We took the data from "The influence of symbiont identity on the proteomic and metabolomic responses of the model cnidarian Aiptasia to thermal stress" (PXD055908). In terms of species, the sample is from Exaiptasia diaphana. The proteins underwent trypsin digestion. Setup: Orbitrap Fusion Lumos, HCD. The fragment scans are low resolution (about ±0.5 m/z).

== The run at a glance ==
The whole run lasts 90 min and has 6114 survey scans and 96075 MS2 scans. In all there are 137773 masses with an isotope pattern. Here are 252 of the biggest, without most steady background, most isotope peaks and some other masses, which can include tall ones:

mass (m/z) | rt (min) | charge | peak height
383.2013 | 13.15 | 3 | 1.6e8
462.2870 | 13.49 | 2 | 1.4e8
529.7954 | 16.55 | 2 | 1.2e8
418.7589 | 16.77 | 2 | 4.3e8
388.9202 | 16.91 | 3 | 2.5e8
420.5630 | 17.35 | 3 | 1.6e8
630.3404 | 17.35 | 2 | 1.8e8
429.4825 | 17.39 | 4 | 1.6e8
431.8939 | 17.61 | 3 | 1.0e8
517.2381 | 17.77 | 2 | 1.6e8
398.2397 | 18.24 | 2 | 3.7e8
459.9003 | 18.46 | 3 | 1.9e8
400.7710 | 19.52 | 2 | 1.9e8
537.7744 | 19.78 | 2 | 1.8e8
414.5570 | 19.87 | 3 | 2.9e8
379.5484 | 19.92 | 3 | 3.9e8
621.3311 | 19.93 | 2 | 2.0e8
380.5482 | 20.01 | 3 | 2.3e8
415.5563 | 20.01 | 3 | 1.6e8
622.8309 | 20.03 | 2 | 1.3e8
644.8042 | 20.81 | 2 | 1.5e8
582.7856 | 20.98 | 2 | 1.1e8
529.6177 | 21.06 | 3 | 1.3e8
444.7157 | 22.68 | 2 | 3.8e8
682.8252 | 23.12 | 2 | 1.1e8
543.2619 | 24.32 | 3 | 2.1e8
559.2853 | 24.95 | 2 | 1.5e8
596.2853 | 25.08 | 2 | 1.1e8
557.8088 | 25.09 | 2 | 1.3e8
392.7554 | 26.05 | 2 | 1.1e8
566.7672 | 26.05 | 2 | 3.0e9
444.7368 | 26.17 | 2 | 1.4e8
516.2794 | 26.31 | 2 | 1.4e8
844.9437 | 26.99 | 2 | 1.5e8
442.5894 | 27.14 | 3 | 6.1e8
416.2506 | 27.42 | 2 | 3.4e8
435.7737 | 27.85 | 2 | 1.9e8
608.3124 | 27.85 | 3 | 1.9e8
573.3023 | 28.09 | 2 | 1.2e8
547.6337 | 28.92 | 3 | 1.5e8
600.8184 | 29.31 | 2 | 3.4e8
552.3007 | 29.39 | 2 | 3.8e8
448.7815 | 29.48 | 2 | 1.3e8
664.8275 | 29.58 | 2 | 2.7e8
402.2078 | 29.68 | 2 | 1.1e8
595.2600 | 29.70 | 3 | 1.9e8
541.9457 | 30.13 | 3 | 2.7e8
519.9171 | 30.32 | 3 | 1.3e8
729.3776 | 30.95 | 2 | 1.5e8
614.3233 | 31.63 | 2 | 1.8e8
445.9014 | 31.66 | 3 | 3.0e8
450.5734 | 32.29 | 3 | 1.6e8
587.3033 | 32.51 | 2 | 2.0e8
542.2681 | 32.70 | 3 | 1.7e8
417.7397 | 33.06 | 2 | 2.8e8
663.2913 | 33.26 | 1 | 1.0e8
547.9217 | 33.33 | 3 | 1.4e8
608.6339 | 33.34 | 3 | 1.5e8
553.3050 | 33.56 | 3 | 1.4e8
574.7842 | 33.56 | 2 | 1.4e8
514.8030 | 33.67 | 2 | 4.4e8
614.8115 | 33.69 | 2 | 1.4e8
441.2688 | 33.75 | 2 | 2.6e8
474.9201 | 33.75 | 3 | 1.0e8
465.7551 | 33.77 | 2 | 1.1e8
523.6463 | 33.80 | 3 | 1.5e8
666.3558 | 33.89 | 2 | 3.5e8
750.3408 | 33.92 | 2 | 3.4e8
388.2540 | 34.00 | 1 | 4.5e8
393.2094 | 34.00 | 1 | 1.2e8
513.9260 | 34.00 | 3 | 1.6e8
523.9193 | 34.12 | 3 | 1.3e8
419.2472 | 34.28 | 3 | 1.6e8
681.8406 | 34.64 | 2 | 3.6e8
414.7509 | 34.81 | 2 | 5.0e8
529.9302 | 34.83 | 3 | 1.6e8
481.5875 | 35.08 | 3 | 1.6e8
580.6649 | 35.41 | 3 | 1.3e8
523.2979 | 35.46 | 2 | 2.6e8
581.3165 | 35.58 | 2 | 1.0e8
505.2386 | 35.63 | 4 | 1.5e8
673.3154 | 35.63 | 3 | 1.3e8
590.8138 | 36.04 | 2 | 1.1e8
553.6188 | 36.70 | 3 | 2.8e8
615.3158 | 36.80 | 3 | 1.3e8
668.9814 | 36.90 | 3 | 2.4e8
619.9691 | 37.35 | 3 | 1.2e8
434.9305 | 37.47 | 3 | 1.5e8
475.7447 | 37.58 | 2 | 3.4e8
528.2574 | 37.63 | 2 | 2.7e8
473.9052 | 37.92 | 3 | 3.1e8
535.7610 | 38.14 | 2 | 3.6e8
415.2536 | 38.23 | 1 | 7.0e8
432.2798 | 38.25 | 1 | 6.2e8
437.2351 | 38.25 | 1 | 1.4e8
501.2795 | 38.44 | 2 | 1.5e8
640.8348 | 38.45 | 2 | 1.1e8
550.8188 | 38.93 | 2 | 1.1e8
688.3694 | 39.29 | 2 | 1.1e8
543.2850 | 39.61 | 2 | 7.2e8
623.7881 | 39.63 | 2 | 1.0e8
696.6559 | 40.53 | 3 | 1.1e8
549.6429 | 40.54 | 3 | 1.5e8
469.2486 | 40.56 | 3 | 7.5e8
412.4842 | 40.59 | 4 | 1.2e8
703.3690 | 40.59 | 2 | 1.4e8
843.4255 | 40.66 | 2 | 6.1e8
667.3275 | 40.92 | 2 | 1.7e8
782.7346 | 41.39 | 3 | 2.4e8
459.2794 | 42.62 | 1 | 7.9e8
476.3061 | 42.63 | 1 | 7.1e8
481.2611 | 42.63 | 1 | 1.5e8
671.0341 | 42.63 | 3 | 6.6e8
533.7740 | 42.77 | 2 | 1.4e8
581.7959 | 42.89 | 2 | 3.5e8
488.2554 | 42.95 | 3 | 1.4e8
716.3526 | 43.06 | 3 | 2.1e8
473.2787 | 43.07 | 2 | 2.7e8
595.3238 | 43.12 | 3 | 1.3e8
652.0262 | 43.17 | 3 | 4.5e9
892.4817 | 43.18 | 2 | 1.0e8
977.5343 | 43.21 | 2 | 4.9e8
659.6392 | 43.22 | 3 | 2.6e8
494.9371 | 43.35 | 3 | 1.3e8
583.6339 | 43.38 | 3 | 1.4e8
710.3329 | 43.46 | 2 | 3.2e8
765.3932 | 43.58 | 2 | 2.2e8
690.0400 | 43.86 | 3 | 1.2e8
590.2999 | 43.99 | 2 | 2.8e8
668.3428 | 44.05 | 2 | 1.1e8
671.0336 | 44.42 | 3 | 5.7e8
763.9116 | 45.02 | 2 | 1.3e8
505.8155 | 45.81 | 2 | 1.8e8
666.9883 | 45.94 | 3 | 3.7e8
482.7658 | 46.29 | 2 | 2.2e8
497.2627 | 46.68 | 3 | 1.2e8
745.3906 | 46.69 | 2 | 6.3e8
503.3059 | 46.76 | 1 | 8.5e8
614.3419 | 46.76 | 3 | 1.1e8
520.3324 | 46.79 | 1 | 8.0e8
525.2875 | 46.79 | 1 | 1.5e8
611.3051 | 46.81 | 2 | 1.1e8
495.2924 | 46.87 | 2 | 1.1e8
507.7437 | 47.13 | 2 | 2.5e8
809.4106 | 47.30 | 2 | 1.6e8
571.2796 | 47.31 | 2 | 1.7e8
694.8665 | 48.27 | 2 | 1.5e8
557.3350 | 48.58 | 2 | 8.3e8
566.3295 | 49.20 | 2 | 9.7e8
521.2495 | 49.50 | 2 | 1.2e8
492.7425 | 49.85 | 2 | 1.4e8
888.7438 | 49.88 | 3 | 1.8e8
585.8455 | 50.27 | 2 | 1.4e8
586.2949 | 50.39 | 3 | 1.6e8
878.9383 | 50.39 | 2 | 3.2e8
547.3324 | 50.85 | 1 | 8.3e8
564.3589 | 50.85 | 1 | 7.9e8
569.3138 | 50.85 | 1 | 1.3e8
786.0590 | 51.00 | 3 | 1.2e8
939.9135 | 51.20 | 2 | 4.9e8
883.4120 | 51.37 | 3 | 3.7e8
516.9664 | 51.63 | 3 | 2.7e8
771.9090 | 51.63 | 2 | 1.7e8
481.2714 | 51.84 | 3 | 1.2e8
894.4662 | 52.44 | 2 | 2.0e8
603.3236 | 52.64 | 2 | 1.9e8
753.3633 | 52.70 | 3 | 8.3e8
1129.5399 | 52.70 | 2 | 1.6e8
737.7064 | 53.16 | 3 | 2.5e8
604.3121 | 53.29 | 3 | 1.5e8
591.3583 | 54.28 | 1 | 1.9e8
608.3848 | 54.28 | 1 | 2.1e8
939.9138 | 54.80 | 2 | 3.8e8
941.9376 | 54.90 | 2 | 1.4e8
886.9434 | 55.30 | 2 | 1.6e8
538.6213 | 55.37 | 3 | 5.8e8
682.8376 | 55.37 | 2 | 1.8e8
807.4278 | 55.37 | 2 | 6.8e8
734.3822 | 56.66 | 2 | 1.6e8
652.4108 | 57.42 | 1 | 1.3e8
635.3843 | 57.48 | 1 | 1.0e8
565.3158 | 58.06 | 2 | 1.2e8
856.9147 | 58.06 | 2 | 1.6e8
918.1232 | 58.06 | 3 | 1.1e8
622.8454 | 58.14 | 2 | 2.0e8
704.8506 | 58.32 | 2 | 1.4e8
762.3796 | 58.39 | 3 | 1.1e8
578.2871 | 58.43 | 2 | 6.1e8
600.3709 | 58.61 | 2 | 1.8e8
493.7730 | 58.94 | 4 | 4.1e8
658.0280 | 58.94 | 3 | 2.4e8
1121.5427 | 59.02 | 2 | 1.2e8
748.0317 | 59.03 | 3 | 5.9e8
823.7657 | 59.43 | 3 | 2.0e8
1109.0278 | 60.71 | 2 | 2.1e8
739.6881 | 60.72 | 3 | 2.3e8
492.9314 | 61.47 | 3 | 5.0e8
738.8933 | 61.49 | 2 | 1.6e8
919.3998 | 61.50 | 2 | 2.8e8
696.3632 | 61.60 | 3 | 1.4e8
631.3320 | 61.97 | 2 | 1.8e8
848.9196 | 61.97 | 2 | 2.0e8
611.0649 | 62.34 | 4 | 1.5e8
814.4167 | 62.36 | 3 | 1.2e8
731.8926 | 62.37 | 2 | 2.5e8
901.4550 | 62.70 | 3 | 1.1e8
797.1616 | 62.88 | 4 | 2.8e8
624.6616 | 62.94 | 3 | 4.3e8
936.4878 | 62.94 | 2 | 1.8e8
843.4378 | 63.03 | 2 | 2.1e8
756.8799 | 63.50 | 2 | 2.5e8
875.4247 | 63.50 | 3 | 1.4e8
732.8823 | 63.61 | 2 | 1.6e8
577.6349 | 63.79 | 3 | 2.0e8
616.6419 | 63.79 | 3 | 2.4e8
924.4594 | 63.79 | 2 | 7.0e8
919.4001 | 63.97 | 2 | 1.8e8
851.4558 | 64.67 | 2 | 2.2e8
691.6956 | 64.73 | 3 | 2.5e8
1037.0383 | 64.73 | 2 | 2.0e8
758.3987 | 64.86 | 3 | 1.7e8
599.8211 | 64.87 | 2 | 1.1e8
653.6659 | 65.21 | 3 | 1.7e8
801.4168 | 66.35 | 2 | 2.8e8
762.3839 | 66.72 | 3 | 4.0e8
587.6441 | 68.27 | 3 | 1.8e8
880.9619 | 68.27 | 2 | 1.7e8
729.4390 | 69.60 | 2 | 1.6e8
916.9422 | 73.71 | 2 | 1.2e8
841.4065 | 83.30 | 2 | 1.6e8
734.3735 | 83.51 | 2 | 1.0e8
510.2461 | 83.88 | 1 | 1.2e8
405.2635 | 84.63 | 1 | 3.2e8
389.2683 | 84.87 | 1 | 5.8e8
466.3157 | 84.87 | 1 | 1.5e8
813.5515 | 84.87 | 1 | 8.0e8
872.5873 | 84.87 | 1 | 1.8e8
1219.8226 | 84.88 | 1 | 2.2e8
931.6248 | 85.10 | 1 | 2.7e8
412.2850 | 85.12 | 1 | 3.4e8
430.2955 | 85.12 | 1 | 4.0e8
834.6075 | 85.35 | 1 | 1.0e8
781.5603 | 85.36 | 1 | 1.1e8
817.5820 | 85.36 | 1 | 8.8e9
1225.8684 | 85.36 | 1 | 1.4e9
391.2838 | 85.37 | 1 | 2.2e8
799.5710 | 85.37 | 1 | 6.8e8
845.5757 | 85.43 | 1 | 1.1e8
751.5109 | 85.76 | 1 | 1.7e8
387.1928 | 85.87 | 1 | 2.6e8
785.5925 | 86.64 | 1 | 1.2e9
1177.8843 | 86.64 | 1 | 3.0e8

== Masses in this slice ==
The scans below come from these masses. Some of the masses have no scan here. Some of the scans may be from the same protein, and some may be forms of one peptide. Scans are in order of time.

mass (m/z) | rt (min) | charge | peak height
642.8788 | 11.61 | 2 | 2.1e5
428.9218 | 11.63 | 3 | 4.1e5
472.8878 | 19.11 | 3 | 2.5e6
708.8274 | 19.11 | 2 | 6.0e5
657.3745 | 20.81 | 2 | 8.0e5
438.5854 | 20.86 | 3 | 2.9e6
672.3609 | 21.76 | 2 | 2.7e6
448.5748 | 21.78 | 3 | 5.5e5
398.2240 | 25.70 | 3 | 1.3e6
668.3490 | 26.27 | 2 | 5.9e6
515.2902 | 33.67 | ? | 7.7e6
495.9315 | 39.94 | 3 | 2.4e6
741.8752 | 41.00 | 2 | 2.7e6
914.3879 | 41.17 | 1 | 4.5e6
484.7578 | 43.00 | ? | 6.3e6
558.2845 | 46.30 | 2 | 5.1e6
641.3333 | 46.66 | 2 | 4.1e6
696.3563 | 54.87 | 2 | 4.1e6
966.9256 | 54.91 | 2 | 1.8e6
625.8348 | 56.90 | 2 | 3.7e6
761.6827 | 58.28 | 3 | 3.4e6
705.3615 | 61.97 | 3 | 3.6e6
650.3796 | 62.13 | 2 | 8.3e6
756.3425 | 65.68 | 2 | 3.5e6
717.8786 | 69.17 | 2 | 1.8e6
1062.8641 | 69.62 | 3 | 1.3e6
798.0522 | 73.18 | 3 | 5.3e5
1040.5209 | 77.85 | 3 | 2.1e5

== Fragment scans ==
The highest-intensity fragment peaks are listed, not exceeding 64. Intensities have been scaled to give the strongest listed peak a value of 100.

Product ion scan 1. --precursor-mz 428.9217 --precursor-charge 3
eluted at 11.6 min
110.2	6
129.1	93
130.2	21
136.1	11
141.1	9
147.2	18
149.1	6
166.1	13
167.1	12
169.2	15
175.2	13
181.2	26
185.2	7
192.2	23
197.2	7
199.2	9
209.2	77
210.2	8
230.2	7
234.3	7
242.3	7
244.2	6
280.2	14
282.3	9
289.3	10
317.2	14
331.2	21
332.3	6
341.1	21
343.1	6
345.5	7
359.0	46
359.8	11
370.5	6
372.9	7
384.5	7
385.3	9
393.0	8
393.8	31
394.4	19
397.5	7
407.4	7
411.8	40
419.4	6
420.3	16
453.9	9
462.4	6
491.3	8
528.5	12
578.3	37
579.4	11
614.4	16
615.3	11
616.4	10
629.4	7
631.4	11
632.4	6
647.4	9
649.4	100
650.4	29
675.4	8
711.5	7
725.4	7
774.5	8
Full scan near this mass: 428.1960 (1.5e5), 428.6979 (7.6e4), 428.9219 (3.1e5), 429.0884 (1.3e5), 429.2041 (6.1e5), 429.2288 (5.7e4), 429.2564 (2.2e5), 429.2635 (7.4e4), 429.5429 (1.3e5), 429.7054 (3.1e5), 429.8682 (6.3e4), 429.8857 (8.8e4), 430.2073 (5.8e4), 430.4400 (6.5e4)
Peak annotations:
147.2	y1 +K
234.3	y2 +S
331.2	y3 +P
166.1	y3(2+)
675.4	y6 +TKD
774.5	y7 +V
528.5	y10(2+) +PAI
230.2	b2 +TK
711.5	b7
420.3	b8(2+) +K
129.1	y1-18
Match: TKPAIVTKDPSK - good, 90%
Protein: Opine dehydrogenase domain-containing protein (A0A913Y5M4)

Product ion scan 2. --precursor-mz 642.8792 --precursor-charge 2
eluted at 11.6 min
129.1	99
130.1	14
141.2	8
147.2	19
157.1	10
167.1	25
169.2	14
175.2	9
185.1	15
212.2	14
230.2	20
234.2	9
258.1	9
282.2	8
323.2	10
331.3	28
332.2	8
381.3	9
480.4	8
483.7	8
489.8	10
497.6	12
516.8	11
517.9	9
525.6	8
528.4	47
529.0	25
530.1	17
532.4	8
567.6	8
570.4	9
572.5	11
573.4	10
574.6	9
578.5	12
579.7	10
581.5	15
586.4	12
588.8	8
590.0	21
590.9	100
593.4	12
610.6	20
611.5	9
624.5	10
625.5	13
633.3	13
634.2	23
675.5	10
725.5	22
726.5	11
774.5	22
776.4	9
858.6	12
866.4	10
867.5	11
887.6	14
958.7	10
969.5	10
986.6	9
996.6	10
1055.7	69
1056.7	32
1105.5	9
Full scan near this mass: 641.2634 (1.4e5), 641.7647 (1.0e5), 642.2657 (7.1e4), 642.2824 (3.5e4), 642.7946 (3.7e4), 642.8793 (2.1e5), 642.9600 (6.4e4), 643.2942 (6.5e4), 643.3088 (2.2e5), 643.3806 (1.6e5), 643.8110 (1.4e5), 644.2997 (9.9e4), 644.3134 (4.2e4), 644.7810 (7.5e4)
Same neutral mass as scan 1, at another charge and at about the same time. Recurring here: scan 1's b2, y1, y2, y3, y6, y7 and y10(2+).
Peak annotations:
147.2	y1 +K
234.2	y2 +S
331.3	y3 +P
675.5	y6 +TKD
774.5	y7 +V
887.6	y8 +I
958.7	y9 +A
1055.7	y10 +P
528.4	y10(2+)
230.2	b2 +TK
610.6	b6
129.1	y1-18
212.2	b2-18
381.3	b4-17
634.2	prec-18(2+)
611.5	b6 isotope
1056.7	y10 isotope
Match: TKPAIVTKDPSK - firm, 99%
Protein: Opine dehydrogenase domain-containing protein (A0A913Y5M4)

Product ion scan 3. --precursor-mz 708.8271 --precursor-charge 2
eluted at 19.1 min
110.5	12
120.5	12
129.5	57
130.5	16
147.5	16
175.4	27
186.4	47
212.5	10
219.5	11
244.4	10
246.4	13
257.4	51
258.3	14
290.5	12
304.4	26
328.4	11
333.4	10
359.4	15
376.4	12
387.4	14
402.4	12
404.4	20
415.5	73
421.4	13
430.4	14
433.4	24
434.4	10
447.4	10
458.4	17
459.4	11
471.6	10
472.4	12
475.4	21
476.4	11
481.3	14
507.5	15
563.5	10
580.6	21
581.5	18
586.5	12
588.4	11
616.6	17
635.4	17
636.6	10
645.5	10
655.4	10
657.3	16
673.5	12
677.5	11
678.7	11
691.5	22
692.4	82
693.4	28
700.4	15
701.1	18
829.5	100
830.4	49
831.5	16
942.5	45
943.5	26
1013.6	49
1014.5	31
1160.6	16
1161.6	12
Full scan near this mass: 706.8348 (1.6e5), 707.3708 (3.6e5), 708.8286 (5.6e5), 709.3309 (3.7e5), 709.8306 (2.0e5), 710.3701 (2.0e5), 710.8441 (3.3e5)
Peak annotations:
304.4	y2 +ER
433.4	y3 +E
635.4	y5 +SD
692.4	y6 +G
829.5	y7 +H
415.5	y7(2+)
942.5	y8 +I
1013.6	y9 +A
507.5	y9(2+)
1160.6	y10 +F
616.6	y11(2+) +A
673.5	y12(2+) +N
186.4	b2 +AN
257.4	b3 +A
404.4	b4 +F
475.4	b5 +A
588.4	b6 +I
387.4	b4-17
458.4	b5-17
376.4	a4
447.4	a5
693.4	y6 isotope
830.4	y7 isotope
943.5	y8 isotope
1014.5	y9 isotope
1161.6	y10 isotope
Match: ANAFAIHGSDEER - firm, 99%
Protein: Uncharacterized protein (A0A913XQT8)

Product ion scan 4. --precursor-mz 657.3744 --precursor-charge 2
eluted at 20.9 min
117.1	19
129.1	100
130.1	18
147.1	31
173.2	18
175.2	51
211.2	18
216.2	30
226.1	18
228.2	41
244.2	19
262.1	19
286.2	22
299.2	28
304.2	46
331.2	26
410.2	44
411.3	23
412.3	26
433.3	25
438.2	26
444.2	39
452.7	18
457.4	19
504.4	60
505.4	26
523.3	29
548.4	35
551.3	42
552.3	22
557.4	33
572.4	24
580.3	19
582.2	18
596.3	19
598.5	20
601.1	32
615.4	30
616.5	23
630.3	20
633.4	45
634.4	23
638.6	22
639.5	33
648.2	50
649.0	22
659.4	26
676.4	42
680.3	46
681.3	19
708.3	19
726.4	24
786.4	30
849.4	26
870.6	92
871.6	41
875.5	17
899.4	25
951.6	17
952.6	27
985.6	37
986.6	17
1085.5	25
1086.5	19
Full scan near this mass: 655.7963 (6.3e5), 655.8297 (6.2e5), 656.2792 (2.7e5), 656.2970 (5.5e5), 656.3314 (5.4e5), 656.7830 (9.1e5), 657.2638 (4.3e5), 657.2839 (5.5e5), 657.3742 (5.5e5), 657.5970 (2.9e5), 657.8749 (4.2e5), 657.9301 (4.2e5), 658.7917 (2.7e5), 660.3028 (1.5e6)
Peak annotations:
147.1	y1 +K
331.2	y3 +AL
572.4	y5 +IQ
659.4	y6 +S
870.6	y8 +PN
985.6	y9 +D
557.4	y10(2+) +K
601.1	y11(2+) +S
444.2	b4
129.1	y1-18
523.3	b5-18
173.2	a2
648.2	prec-18(2+)
871.6	y8 isotope
986.6	y9 isotope
Match: ISKDPNSIQALK - firm, 99%
Protein: Peptidase S1 domain-containing protein (A0A913XSV8)

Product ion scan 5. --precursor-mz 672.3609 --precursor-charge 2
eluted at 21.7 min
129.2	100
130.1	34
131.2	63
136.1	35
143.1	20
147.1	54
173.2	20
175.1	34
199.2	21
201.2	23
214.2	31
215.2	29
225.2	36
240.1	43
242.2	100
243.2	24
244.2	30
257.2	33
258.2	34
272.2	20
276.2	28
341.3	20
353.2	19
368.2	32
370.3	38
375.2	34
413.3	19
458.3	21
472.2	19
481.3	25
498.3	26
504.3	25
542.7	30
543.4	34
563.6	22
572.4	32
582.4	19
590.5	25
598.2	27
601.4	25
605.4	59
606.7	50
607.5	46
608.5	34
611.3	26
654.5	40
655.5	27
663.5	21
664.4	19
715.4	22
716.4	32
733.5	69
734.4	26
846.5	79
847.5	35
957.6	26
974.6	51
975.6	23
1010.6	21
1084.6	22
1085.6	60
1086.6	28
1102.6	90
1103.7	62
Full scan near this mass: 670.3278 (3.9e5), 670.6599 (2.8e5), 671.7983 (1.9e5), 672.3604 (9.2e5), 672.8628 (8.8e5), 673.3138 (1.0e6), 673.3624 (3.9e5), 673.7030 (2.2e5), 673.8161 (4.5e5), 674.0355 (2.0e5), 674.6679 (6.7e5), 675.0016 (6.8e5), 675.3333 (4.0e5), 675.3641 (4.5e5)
Peak annotations:
147.1	y1 +K
276.2	y2 +E
375.2	y3 +V
504.3	y4 +E
605.4	y5 +T
733.5	y6 +Q
846.5	y7 +I
974.6	y8 +Q
1102.6	y9 +Q
242.2	b2 +IQ
370.3	b3 +Q
498.3	b4 +Q
129.2	y1-18
715.4	y6-18
957.6	y8-17
1084.6	y9-18
225.2	b2-17
353.2	b3-17
481.3	b4-17
214.2	a2
663.5	prec-18(2+)
734.4	y6 isotope
847.5	y7 isotope
975.6	y8 isotope
1103.7	y9 isotope
Match: IQQQIQTEVEK - firm, 99%
Protein: Prefoldin subunit 6 (A0A913XLJ7)

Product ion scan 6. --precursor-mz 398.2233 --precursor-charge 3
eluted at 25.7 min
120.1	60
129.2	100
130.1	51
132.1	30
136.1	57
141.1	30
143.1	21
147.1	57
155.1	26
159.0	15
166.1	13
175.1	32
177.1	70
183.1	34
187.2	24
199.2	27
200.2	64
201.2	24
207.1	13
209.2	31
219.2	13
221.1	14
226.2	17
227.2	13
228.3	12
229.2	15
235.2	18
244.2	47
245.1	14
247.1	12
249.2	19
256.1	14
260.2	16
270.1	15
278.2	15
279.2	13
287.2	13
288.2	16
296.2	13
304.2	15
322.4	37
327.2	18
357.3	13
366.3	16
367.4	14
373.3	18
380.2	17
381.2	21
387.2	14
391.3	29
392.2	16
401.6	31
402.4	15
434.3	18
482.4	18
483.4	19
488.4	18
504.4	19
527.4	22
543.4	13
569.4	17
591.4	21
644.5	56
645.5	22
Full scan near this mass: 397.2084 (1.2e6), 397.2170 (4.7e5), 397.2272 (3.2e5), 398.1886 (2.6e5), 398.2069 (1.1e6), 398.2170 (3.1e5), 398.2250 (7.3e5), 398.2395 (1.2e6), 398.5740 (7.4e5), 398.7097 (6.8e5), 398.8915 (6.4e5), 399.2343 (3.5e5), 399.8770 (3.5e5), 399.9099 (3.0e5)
Peak annotations:
147.1	y1 +K
260.2	y2 +I
373.3	y3 +I
488.4	y4 +D
366.3	y6(2+) +DK
483.4	y8(2+) +YA
391.3	b3 +NIY
129.2	y1-18
200.2	a2
136.1	immonium Y
Match: NIYADKDIIK - firm, 99%
Protein: VWFA domain-containing protein (A0A913YF47)

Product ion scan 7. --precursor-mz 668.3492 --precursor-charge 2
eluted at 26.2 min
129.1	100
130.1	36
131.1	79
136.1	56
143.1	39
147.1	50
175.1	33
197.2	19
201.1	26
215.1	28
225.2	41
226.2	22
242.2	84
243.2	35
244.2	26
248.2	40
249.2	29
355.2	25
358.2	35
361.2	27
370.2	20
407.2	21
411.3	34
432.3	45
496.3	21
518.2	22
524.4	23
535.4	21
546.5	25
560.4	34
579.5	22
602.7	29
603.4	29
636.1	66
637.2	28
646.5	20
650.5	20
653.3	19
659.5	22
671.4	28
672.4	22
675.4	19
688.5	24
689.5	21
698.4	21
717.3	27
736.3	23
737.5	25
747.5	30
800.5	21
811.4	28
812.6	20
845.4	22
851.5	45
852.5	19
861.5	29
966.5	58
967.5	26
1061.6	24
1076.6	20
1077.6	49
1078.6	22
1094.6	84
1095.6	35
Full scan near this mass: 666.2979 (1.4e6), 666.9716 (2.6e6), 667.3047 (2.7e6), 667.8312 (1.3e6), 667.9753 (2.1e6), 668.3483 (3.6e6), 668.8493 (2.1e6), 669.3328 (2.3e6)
Peak annotations:
147.1	y1 +K
248.2	y2 +T
361.2	y3 +L
432.3	y4 +A
560.4	y5 +Q
688.5	y6 +Q
851.5	y7 +Y
966.5	y8 +D
1094.6	y9 +Q
242.2	b2 +LQ
370.2	b3 +Q
129.1	y1-18
671.4	y6-17
1076.6	y9-18
225.2	b2-17
659.5	prec-18(2+)
136.1	immonium Y
852.5	y7 isotope
967.5	y8 isotope
1095.6	y9 isotope
Match: LQQDYQQALTK - firm, 99%
Protein: Prefoldin subunit 6 (A0A913XLJ7)

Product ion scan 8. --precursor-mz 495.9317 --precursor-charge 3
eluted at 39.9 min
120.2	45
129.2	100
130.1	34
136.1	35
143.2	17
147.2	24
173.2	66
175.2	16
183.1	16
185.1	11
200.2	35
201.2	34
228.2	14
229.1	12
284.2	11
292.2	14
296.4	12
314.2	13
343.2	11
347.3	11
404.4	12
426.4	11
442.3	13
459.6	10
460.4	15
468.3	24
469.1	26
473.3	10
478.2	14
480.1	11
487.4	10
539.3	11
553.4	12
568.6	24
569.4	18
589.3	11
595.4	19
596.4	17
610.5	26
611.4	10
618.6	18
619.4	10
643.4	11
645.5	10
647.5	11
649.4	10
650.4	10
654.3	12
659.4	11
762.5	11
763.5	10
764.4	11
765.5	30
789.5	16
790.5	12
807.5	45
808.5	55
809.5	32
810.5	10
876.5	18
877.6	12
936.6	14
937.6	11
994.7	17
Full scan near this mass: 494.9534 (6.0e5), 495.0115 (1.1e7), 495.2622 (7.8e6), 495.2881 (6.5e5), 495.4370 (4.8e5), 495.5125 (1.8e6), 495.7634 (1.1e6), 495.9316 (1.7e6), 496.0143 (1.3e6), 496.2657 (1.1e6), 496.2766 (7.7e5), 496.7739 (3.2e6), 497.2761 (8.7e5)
Peak annotations:
175.2	y1 +R
426.4	y3 +NH
539.3	y4 +L
610.5	y5 +A
994.7	y9
643.4	y11(2+) +YQ
876.5	b8
647.5	b12-18(2+)
173.2	a2
136.1	immonium Y
611.4	y5 isotope
877.6	b8 isotope
Match: TVYQAAELALNHR - firm, 99%
Protein: Peptidase S1 domain-containing protein (A0A913XSV8)

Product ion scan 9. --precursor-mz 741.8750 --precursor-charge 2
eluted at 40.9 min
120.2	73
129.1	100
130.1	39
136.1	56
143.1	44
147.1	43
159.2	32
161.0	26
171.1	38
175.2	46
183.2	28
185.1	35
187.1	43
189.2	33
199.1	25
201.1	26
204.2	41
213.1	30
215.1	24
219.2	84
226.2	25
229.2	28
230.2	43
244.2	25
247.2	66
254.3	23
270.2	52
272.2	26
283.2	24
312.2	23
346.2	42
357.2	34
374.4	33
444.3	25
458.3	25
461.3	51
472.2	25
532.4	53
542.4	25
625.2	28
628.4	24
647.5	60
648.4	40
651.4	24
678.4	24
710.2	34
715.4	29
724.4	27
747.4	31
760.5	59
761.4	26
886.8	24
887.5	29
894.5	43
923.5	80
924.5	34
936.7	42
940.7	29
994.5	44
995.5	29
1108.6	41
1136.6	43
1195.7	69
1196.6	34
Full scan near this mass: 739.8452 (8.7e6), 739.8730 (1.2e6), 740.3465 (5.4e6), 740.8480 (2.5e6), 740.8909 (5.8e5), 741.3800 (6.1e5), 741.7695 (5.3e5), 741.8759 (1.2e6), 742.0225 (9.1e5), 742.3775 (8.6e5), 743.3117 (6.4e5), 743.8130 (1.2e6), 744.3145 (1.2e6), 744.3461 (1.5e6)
Peak annotations:
147.1	y1 +K
204.2	y2 +G
374.4	y4 +GI
461.3	y5 +S
532.4	y6 +A
647.5	y7 +D
760.5	y8 +L
923.5	y9 +Y
994.5	y10 +A
1108.6	y11 +N
1195.7	y12 +S
189.2	b2 +TS
129.1	y1-18
444.3	y5-17
171.1	b2-18
270.2	b3-18
357.2	b4-18
472.2	b5-17
542.4	b6-18
161.0	a2
136.1	immonium Y
761.4	y8 isotope
924.5	y9 isotope
995.5	y10 isotope
1196.6	y12 isotope
Match: TSVSNAYLDASGIGK - firm, 99%
Protein: VWFA domain-containing protein (A0A913YF47)

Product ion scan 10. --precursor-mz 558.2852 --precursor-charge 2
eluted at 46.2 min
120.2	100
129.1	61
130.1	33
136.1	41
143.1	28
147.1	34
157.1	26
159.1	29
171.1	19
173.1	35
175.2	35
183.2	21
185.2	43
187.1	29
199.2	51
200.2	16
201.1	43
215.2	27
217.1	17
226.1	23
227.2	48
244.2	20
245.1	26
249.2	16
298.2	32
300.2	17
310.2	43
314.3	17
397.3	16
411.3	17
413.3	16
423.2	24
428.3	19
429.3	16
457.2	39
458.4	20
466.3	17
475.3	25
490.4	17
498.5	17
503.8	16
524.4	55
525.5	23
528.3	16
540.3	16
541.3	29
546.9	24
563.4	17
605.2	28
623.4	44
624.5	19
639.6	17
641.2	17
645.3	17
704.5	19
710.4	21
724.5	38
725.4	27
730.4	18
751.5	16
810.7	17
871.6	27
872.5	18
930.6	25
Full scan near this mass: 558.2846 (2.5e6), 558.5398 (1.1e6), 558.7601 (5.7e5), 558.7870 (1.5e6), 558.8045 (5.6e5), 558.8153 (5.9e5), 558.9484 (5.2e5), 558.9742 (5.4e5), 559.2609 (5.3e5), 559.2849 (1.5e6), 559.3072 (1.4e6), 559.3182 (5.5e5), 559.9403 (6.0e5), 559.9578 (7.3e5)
Peak annotations:
147.1	y1 +K
310.2	y2 +Y
423.2	y3 +L
524.4	y4 +T
623.4	y5 +V
724.5	y6 +T
871.6	y7 +F
245.1	b2 +ED
129.1	y1-18
227.2	b2-18
475.3	b4-18
217.1	a2
120.2	immonium F
136.1	immonium Y
525.5	y4 isotope
624.5	y5 isotope
872.5	y7 isotope
Match: EDFTVTLYK - firm, 99%
Protein: Opine dehydrogenase domain-containing protein (A0A913Y5M4)

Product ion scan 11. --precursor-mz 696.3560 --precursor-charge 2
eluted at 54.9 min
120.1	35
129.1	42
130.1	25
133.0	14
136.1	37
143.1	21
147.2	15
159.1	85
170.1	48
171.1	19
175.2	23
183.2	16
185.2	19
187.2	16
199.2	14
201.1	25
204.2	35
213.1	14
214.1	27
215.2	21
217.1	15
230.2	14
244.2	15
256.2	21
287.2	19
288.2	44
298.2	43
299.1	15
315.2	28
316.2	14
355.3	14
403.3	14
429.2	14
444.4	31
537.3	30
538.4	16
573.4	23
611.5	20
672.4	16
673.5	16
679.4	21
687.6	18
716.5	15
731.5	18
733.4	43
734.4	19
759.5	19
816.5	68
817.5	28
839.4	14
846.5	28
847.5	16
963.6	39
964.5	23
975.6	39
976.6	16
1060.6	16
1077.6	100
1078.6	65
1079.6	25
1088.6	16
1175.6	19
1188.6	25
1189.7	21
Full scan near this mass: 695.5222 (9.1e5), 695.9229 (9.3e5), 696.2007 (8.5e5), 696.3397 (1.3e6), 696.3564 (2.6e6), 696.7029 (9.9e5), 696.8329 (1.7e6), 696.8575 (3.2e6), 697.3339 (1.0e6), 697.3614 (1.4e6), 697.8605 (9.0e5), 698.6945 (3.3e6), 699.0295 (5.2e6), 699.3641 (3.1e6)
Peak annotations:
175.2	y1 +R
288.2	y2 +L
444.4	y4 +GV
573.4	y5 +E
672.4	y6 +V
759.5	y7 +S
816.5	y8 +G
963.6	y9 +F
1077.6	y10 +N
315.2	b2 +WQ
429.2	b3 +N
1188.6	y11-17
298.2	b2-17
287.2	a2
687.6	prec-18(2+)
120.1	immonium F
817.5	y8 isotope
964.5	y9 isotope
1078.6	y10 isotope
1189.7	y11-17 isotope
Match: WQNFGSVEGVLR - firm, 99%
Protein: VWFA domain-containing protein (A0A913YF47)

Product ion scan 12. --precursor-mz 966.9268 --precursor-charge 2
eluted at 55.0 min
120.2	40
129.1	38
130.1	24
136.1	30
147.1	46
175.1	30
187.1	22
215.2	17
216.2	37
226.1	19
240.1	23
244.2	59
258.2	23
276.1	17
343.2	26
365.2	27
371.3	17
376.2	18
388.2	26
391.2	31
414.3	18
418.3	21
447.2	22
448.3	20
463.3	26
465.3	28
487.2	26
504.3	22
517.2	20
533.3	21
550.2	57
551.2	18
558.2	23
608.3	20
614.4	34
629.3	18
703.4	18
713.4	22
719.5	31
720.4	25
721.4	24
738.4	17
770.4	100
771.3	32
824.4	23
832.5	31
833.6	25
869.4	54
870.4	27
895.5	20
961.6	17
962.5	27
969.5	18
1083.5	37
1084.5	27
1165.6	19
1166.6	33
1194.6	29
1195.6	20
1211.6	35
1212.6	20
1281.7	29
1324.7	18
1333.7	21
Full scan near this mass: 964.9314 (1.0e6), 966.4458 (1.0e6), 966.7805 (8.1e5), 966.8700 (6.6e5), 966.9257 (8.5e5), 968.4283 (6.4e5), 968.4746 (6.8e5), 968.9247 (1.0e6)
Peak annotations:
147.1	y1 +K
376.2	y3 +ND
463.3	y4 +S
550.2	y5 +S
713.4	y6 +Y
770.4	y7 +G
869.4	y8 +V
1083.5	y10 +DV
1211.6	y11 +Q
1324.7	y12 +I
244.2	b2 +NE
391.2	b3 +F
448.3	b4 +G
608.3	b5 +C[Carbamidomethyl]
721.4	b6 +I
129.1	y1-18
1194.6	y11-17
226.1	b2-18
703.4	b6-18
216.2	a2
533.3	y5-17 or y10-18(2+)
120.2	immonium F
136.1	immonium Y
551.2	y5 isotope
771.3	y7 isotope
870.4	y8 isotope
1084.5	y10 isotope
1195.6	y11-17 isotope
1212.6	y11 isotope
Match: NEFGC[Carbamidomethyl]IQDVVGYSSNDK picked at isotope +1 - firm, 99%
Protein: VWFA domain-containing protein (A0A913YF47)

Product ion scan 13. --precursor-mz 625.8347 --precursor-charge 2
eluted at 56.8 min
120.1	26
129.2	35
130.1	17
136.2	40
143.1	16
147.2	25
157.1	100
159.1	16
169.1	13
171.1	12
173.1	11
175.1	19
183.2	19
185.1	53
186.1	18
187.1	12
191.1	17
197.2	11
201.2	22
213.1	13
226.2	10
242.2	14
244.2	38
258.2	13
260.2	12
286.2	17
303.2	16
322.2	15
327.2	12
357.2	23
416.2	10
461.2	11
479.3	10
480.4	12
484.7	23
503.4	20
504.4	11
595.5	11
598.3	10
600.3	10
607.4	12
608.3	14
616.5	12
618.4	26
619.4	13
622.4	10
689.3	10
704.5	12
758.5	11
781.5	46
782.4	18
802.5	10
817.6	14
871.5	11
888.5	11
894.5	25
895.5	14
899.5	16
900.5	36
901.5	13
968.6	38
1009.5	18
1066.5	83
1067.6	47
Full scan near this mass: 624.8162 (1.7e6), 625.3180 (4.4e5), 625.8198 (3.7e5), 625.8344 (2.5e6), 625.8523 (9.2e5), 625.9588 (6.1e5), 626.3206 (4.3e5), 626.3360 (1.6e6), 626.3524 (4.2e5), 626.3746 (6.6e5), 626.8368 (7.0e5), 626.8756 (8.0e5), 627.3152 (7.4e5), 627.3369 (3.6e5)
Peak annotations:
147.2	y1 +K
303.2	y3 +GV
416.2	y4 +L
503.4	y5 +S
618.4	y6 +D
781.5	y7 +Y
894.5	y8 +L
1009.5	y9 +D
1066.5	y10 +G
185.1	b2 +AL
242.2	b3 +G
357.2	b4 +D
129.2	y1-18
286.2	y3-17
157.1	a2
136.2	immonium Y
619.4	y6 isotope
782.4	y7 isotope
895.5	y8 isotope
1067.6	y10 isotope
Match: ALGDLYDSLGVK - firm, 99%
Protein: VWFA domain-containing protein (A0A913YF47)

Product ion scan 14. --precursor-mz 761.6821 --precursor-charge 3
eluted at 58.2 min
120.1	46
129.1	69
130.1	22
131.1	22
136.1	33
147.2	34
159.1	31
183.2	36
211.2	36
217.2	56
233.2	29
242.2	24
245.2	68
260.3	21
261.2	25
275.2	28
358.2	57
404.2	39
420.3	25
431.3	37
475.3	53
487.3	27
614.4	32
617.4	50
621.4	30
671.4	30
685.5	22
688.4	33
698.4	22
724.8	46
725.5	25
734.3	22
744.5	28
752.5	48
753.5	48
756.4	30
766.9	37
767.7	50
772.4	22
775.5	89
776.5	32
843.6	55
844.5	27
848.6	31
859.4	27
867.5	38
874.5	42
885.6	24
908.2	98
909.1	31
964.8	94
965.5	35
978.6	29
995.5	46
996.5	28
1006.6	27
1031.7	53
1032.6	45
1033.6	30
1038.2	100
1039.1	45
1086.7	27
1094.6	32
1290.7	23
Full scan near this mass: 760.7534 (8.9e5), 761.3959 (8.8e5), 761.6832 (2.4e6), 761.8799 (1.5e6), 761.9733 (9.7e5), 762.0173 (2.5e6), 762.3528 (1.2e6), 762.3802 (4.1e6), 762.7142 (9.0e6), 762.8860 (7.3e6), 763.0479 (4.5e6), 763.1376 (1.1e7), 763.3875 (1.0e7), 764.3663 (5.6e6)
Peak annotations:
671.4	y5
772.4	y6 +T
859.4	y7 +S
1006.6	y8 +F
766.9	y13(2+)
848.6	y14(2+) +Y
1086.7	y18(2+)
724.8	y18(3+)
275.2	b2 +[Gln->pyro-Glu]-QY
404.2	b3 +E
475.3	b4 +A
756.4	b13(2+)
734.3	b6-17
120.1	immonium F
136.1	immonium Y
Match: [Gln->pyro-Glu]-QYEALYPADDKFSTPDFHR - good, 90%
Protein: Uncharacterized protein (A0A913XQT8)

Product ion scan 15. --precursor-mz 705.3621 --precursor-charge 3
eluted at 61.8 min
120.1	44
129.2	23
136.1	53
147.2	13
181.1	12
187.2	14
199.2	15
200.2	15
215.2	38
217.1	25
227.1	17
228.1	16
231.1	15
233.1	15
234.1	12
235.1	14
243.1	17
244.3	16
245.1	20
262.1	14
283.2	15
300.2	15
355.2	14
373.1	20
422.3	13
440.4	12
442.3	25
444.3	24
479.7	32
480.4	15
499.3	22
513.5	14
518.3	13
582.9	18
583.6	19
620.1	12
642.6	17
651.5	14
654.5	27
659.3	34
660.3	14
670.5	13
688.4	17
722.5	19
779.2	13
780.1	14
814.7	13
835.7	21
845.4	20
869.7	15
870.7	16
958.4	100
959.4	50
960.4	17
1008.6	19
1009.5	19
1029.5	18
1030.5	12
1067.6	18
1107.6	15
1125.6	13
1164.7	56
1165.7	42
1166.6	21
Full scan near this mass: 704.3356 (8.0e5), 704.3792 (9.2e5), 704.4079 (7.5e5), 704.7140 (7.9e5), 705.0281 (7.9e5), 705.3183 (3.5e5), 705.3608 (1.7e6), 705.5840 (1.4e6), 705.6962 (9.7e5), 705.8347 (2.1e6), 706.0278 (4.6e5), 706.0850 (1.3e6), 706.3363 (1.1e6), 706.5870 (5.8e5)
Peak annotations:
147.2	y1 +K
231.1	y4(2+) +NLS
1067.6	y9
1164.7	y10 +P
582.9	y10(2+)
651.5	y11(2+) +H
722.5	y13(2+) +AA
779.2	y14(2+) +L
835.7	y15(2+) +L
245.1	b2 +DE
373.1	b3 +Q
670.5	b6 +ALL
129.2	y1-18
227.1	b2-18
355.2	b3-18
217.1	a2 or y2-17
444.3	b4 or y4-17
120.1	immonium F
1165.7	y10 isotope
Match: DEQALLAAHPPFSFQNLSK picked at isotope +1 - firm, 99%
Protein: Peptidase S1 domain-containing protein (A0A913XSV8)

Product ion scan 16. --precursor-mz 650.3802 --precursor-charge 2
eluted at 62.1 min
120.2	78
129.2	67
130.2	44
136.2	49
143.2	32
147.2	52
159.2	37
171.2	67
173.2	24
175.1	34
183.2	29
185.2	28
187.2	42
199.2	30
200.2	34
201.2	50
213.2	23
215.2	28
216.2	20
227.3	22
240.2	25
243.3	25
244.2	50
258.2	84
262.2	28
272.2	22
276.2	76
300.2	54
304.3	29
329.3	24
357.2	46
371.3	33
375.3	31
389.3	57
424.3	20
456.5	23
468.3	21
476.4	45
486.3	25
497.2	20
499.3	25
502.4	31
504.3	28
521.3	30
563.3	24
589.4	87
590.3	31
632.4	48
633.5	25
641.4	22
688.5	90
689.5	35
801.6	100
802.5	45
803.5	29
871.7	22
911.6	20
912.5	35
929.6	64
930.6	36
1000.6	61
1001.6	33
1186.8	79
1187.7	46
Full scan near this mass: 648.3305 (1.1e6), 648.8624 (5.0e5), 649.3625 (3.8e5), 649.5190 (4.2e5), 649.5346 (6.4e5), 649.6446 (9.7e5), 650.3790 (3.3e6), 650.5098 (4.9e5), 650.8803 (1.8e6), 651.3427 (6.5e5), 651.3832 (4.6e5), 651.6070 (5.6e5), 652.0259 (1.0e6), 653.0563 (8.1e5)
Peak annotations:
147.2	y1 +K
276.2	y2 +E
389.3	y3 +L
502.4	y4 +L
589.4	y5 +S
688.5	y6 +V
801.6	y7 +L
929.6	y8 +Q
1000.6	y9 +A
1186.8	y11 +GE
171.2	b2 +IG
300.2	b3 +E
371.3	b4 +A
499.3	b5 +Q
911.6	b9
129.2	y1-18
456.5	y8-18(2+)
143.2	a2
272.2	a3
641.4	prec-18(2+)
590.3	y5 isotope
689.5	y6 isotope
802.5	y7 isotope
930.6	y8 isotope
1001.6	y9 isotope
1187.7	y11 isotope
Match: IGEAQLVSLLEK - firm, 99%
Protein: Programmed cell death protein 5 (A0A913YXF1)

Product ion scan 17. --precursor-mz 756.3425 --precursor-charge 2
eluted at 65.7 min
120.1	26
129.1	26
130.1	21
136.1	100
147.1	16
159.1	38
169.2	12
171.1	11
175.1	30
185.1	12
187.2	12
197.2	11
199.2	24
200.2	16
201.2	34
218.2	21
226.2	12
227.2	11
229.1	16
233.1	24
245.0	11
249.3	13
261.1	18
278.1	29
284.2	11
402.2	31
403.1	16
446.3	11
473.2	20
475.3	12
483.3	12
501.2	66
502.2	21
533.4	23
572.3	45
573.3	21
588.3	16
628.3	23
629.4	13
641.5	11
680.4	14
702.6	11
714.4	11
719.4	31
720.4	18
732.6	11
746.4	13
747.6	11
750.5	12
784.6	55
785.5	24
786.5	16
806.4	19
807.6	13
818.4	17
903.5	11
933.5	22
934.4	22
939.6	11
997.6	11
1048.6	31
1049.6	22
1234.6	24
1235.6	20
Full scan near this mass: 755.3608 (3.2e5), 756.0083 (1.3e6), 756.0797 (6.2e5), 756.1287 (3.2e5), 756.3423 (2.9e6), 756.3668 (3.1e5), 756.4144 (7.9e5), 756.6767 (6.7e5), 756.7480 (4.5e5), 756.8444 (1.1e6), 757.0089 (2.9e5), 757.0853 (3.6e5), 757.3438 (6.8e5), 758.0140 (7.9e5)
Peak annotations:
147.1	y1 +K
218.2	y2 +A
446.3	y4 +EV
533.4	y5 +S
719.4	y6 +W
818.4	y7 +V
933.5	y8 +D
1048.6	y9 +D
1234.6	y10 +W
278.1	b2 +YN
129.1	y1-18
201.2	y2-17
261.1	b2-17
159.1	immonium W
720.4	y6 isotope
1049.6	y9 isotope
1235.6	y10 isotope
Match: YNWDDVWSEVAK - firm, 99%
Protein: VWFA domain-containing protein (A0A913YF47)

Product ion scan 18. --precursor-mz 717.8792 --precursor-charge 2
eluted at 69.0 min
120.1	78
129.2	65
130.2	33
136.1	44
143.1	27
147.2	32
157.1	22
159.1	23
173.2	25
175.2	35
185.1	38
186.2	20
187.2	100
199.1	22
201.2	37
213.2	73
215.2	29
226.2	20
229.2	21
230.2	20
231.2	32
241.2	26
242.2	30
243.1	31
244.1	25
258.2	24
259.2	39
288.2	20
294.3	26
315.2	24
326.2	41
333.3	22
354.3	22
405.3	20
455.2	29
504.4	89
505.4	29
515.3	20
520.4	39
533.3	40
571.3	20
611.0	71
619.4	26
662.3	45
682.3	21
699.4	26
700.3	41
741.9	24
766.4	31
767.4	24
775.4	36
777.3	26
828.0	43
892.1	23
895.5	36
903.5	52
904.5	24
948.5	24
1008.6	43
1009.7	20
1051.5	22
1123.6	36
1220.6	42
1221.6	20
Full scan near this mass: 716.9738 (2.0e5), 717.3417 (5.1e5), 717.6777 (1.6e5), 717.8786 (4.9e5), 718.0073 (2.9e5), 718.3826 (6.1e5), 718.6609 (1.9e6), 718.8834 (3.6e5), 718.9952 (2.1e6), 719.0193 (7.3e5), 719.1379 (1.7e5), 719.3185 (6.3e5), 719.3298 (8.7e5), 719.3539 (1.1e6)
Peak annotations:
147.2	y1 +K
504.4	y4 +PLF
619.4	y5 +D
766.4	y6 +F
895.5	y7 +E
1008.6	y8 +L
1123.6	y9 +D
1220.6	y10 +P
611.0	y10(2+)
215.2	b2 +TL
129.2	y1-18
187.2	a2
294.3	y2 or b3-18
120.1	immonium F
505.4	y4 isotope
1009.7	y8 isotope
1221.6	y10 isotope
Match: TLPDLEFDPLFK - firm, 99%
Protein: VWFA domain-containing protein (A0A913YF47)

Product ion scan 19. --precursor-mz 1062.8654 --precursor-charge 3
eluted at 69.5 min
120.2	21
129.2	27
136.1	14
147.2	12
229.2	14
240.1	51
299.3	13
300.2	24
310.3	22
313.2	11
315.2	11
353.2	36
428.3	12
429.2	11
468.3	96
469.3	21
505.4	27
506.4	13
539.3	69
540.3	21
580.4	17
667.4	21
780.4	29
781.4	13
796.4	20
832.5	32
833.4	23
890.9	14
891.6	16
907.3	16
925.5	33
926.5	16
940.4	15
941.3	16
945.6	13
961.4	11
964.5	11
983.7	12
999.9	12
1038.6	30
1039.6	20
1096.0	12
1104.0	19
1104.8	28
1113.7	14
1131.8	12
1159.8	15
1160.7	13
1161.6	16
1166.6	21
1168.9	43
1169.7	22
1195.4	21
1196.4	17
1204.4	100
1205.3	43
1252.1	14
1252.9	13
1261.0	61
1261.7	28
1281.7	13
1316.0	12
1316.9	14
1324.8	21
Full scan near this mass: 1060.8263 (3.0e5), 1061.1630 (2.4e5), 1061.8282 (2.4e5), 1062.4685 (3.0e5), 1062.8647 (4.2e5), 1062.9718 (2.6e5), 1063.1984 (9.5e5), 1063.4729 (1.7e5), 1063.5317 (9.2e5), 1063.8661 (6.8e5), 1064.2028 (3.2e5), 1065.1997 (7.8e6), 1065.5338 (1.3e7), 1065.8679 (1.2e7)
Peak annotations:
147.2	y1 +K
310.3	y2 +Y
580.4	y5 +GNV
796.4	y7 +SE
925.5	y8 +E
1038.6	y9 +I
1166.6	y10 +K
1281.7	y11 +D
890.9	y15(2+)
1168.9	y20(2+)
1204.4	y21(2+) +A
1261.0	y22(2+) +L
1324.8	y23(2+) +Q
240.1	b2 +[Gln->pyro-Glu]-QQ
353.2	b3 +L
468.3	b4 +D
539.3	b5 +A
667.4	b6 +Q
780.4	b7 +L
832.5	b15(2+)
1131.8	b20(2+)
129.2	y1-18
1159.8	y20-18(2+)
136.1	immonium Y
469.3	b4 isotope
540.3	b5 isotope
781.4	b7 isotope
926.5	y8 isotope
1039.6	y9 isotope
Match: [Gln->pyro-Glu]-QQLDAQLAENNVVKEELDKIESEGNVYK - firm, 99%
Protein: Prefoldin subunit 6 (A0A913XLJ7)

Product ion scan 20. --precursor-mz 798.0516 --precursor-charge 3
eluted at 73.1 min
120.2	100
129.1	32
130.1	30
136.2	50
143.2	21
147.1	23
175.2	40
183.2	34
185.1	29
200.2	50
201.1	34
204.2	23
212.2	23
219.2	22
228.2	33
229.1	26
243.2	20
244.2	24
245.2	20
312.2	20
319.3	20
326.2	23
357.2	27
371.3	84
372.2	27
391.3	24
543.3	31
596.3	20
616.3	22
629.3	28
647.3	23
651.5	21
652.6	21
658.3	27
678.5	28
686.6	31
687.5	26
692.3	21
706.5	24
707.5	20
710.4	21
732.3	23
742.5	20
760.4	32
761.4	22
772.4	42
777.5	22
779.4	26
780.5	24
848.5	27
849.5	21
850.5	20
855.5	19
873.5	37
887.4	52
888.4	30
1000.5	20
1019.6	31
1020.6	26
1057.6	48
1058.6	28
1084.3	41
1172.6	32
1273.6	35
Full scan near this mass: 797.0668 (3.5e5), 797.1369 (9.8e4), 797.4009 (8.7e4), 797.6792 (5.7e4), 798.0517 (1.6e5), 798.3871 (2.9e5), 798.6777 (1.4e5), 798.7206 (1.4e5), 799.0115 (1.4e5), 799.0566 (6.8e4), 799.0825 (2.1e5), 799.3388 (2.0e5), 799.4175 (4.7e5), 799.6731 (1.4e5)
Peak annotations:
175.2	y1 +R
371.3	y3 +PV
543.3	y5 +GD
658.3	y6 +D
772.4	y7 +N
887.4	y8 +D
1000.5	y9 +L
1057.6	y10 +G
1172.6	y11 +D
1273.6	y12 +T
319.3	b3 +TGC[Carbamidomethyl]
647.3	b6 +QSI
629.3	b6-18
855.5	b8-18
760.4	b7 or y14(2+)
873.5	b8 or y16(2+)
120.2	immonium F
372.2	y3 isotope
888.4	y8 isotope
1058.6	y10 isotope
Match: TGC[Carbamidomethyl]QSIIIFVTDGLDNDGDPVR - firm, 99%
Protein: VWFA domain-containing protein (A0A913YF47)

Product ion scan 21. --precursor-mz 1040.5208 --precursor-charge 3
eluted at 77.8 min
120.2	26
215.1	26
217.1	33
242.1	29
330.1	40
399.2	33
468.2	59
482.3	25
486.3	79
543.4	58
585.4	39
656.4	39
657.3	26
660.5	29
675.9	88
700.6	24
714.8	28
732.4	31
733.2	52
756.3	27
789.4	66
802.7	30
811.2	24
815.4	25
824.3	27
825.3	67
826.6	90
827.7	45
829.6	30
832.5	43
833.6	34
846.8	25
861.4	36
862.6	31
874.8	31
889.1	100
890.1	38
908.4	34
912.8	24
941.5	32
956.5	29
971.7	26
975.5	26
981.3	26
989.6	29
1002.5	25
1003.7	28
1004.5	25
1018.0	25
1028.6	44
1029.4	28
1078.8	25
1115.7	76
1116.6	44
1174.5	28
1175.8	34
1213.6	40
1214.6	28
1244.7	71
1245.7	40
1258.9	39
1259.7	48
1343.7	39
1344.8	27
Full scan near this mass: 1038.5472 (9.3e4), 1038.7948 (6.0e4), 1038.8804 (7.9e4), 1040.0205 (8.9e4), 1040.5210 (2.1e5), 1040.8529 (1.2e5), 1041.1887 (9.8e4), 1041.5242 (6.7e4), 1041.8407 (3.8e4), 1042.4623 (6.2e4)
Peak annotations:
486.3	y4
543.4	y5 +G
656.4	y6 +L
826.6	y8 +GL
941.5	y9 +D
1028.6	y10 +S
1115.7	y11 +S
1244.7	y12 +E
1343.7	y13 +V
1258.9	y24(2+)
215.1	b2 +[Acetyl]-AT
330.1	b3 +D
1213.6	b12
675.9	b13(2+) +H
732.4	b14(2+) +L
824.3	b16(2+) +LA
889.1	b17(2+) +E
827.7	y8 isotope
1029.4	y10 isotope
1116.6	y11 isotope
1214.6	b12 isotope
1245.7	y12 isotope
1344.8	y13 isotope
Match: [Acetyl]-ATDSSVGSSHIEHLLAEVESSDGLLGPTLR - firm, 99%
Protein: Exocyst complex component (A0A913YNL6)

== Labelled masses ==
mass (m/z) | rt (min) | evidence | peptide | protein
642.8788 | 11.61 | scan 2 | TKPAIVTKDPSK | Opine dehydrogenase domain-containing protein (A0A913Y5M4)
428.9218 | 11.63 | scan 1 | TKPAIVTKDPSK | Opine dehydrogenase domain-containing protein (A0A913Y5M4)
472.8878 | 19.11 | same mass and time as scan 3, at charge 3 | ANAFAIHGSDEER | Uncharacterized protein (A0A913XQT8)
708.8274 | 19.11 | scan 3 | ANAFAIHGSDEER | Uncharacterized protein (A0A913XQT8)
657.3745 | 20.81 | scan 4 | ISKDPNSIQALK | Peptidase S1 domain-containing protein (A0A913XSV8)
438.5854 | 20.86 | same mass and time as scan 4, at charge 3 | ISKDPNSIQALK | Peptidase S1 domain-containing protein (A0A913XSV8)
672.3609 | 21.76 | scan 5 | IQQQIQTEVEK | Prefoldin subunit 6 (A0A913XLJ7)
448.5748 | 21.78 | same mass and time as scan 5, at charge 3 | IQQQIQTEVEK | Prefoldin subunit 6 (A0A913XLJ7)
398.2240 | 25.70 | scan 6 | NIYADKDIIK | VWFA domain-containing protein (A0A913YF47)
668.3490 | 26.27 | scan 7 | LQQDYQQALTK | Prefoldin subunit 6 (A0A913XLJ7)
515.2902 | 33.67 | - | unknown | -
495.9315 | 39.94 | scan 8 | TVYQAAELALNHR | Peptidase S1 domain-containing protein (A0A913XSV8)
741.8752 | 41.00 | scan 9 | TSVSNAYLDASGIGK | VWFA domain-containing protein (A0A913YF47)
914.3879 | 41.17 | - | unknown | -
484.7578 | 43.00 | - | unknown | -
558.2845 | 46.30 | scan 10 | EDFTVTLYK | Opine dehydrogenase domain-containing protein (A0A913Y5M4)
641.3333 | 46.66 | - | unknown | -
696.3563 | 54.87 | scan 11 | WQNFGSVEGVLR | VWFA domain-containing protein (A0A913YF47)
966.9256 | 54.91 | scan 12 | NEFGC[Carbamidomethyl]IQDVVGYSSNDK picked at isotope +1 | VWFA domain-containing protein (A0A913YF47)
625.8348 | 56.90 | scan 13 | ALGDLYDSLGVK | VWFA domain-containing protein (A0A913YF47)
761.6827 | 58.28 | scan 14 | [Gln->pyro-Glu]-QYEALYPADDKFSTPDFHR | Uncharacterized protein (A0A913XQT8)
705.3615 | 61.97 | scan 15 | DEQALLAAHPPFSFQNLSK picked at isotope +1 | Peptidase S1 domain-containing protein (A0A913XSV8)
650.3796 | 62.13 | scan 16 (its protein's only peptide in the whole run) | IGEAQLVSLLEK | Programmed cell death protein 5 (A0A913YXF1) (rests on one peptide)
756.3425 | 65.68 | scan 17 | YNWDDVWSEVAK | VWFA domain-containing protein (A0A913YF47)
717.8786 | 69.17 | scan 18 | TLPDLEFDPLFK | VWFA domain-containing protein (A0A913YF47)
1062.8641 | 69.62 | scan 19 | [Gln->pyro-Glu]-QQLDAQLAENNVVKEELDKIESEGNVYK | Prefoldin subunit 6 (A0A913XLJ7)
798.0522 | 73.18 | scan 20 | TGC[Carbamidomethyl]QSIIIFVTDGLDNDGDPVR | VWFA domain-containing protein (A0A913YF47)
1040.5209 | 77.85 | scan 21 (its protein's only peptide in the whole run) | [Acetyl]-ATDSSVGSSHIEHLLAEVESSDGLLGPTLR | Exocyst complex component (A0A913YNL6) (rests on one peptide)

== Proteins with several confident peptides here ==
- Scans 1, 2 and 10: 2 peptides of Opine dehydrogenase domain-containing protein (A0A913Y5M4). These scans cover residues 54-62 and 72-83 of its 404 residues.
- Scans 3 and 14: 2 peptides of Uncharacterized protein (A0A913XQT8). These scans cover residues 140-171 of its 203 residues.
- Scans 4, 8 and 15: 3 peptides of Peptidase S1 domain-containing protein (A0A913XSV8). These scans cover residues 49-60, 171-189 and 333-345 of its 349 residues.
- Scans 5, 7 and 19: 3 peptides of Prefoldin subunit 6 (A0A913XLJ7). These scans cover residues 8-18, 34-61 and 114-124 of its 129 residues.
- Scans 6, 9, 11, 12, 13, 17, 18 and 20: 8 peptides of VWFA domain-containing protein (A0A913YF47). These scans cover residues 126-147, 196-207, 352-373, 392-403, 669-680, 813-827 and 1031-1047 of its 1174 residues.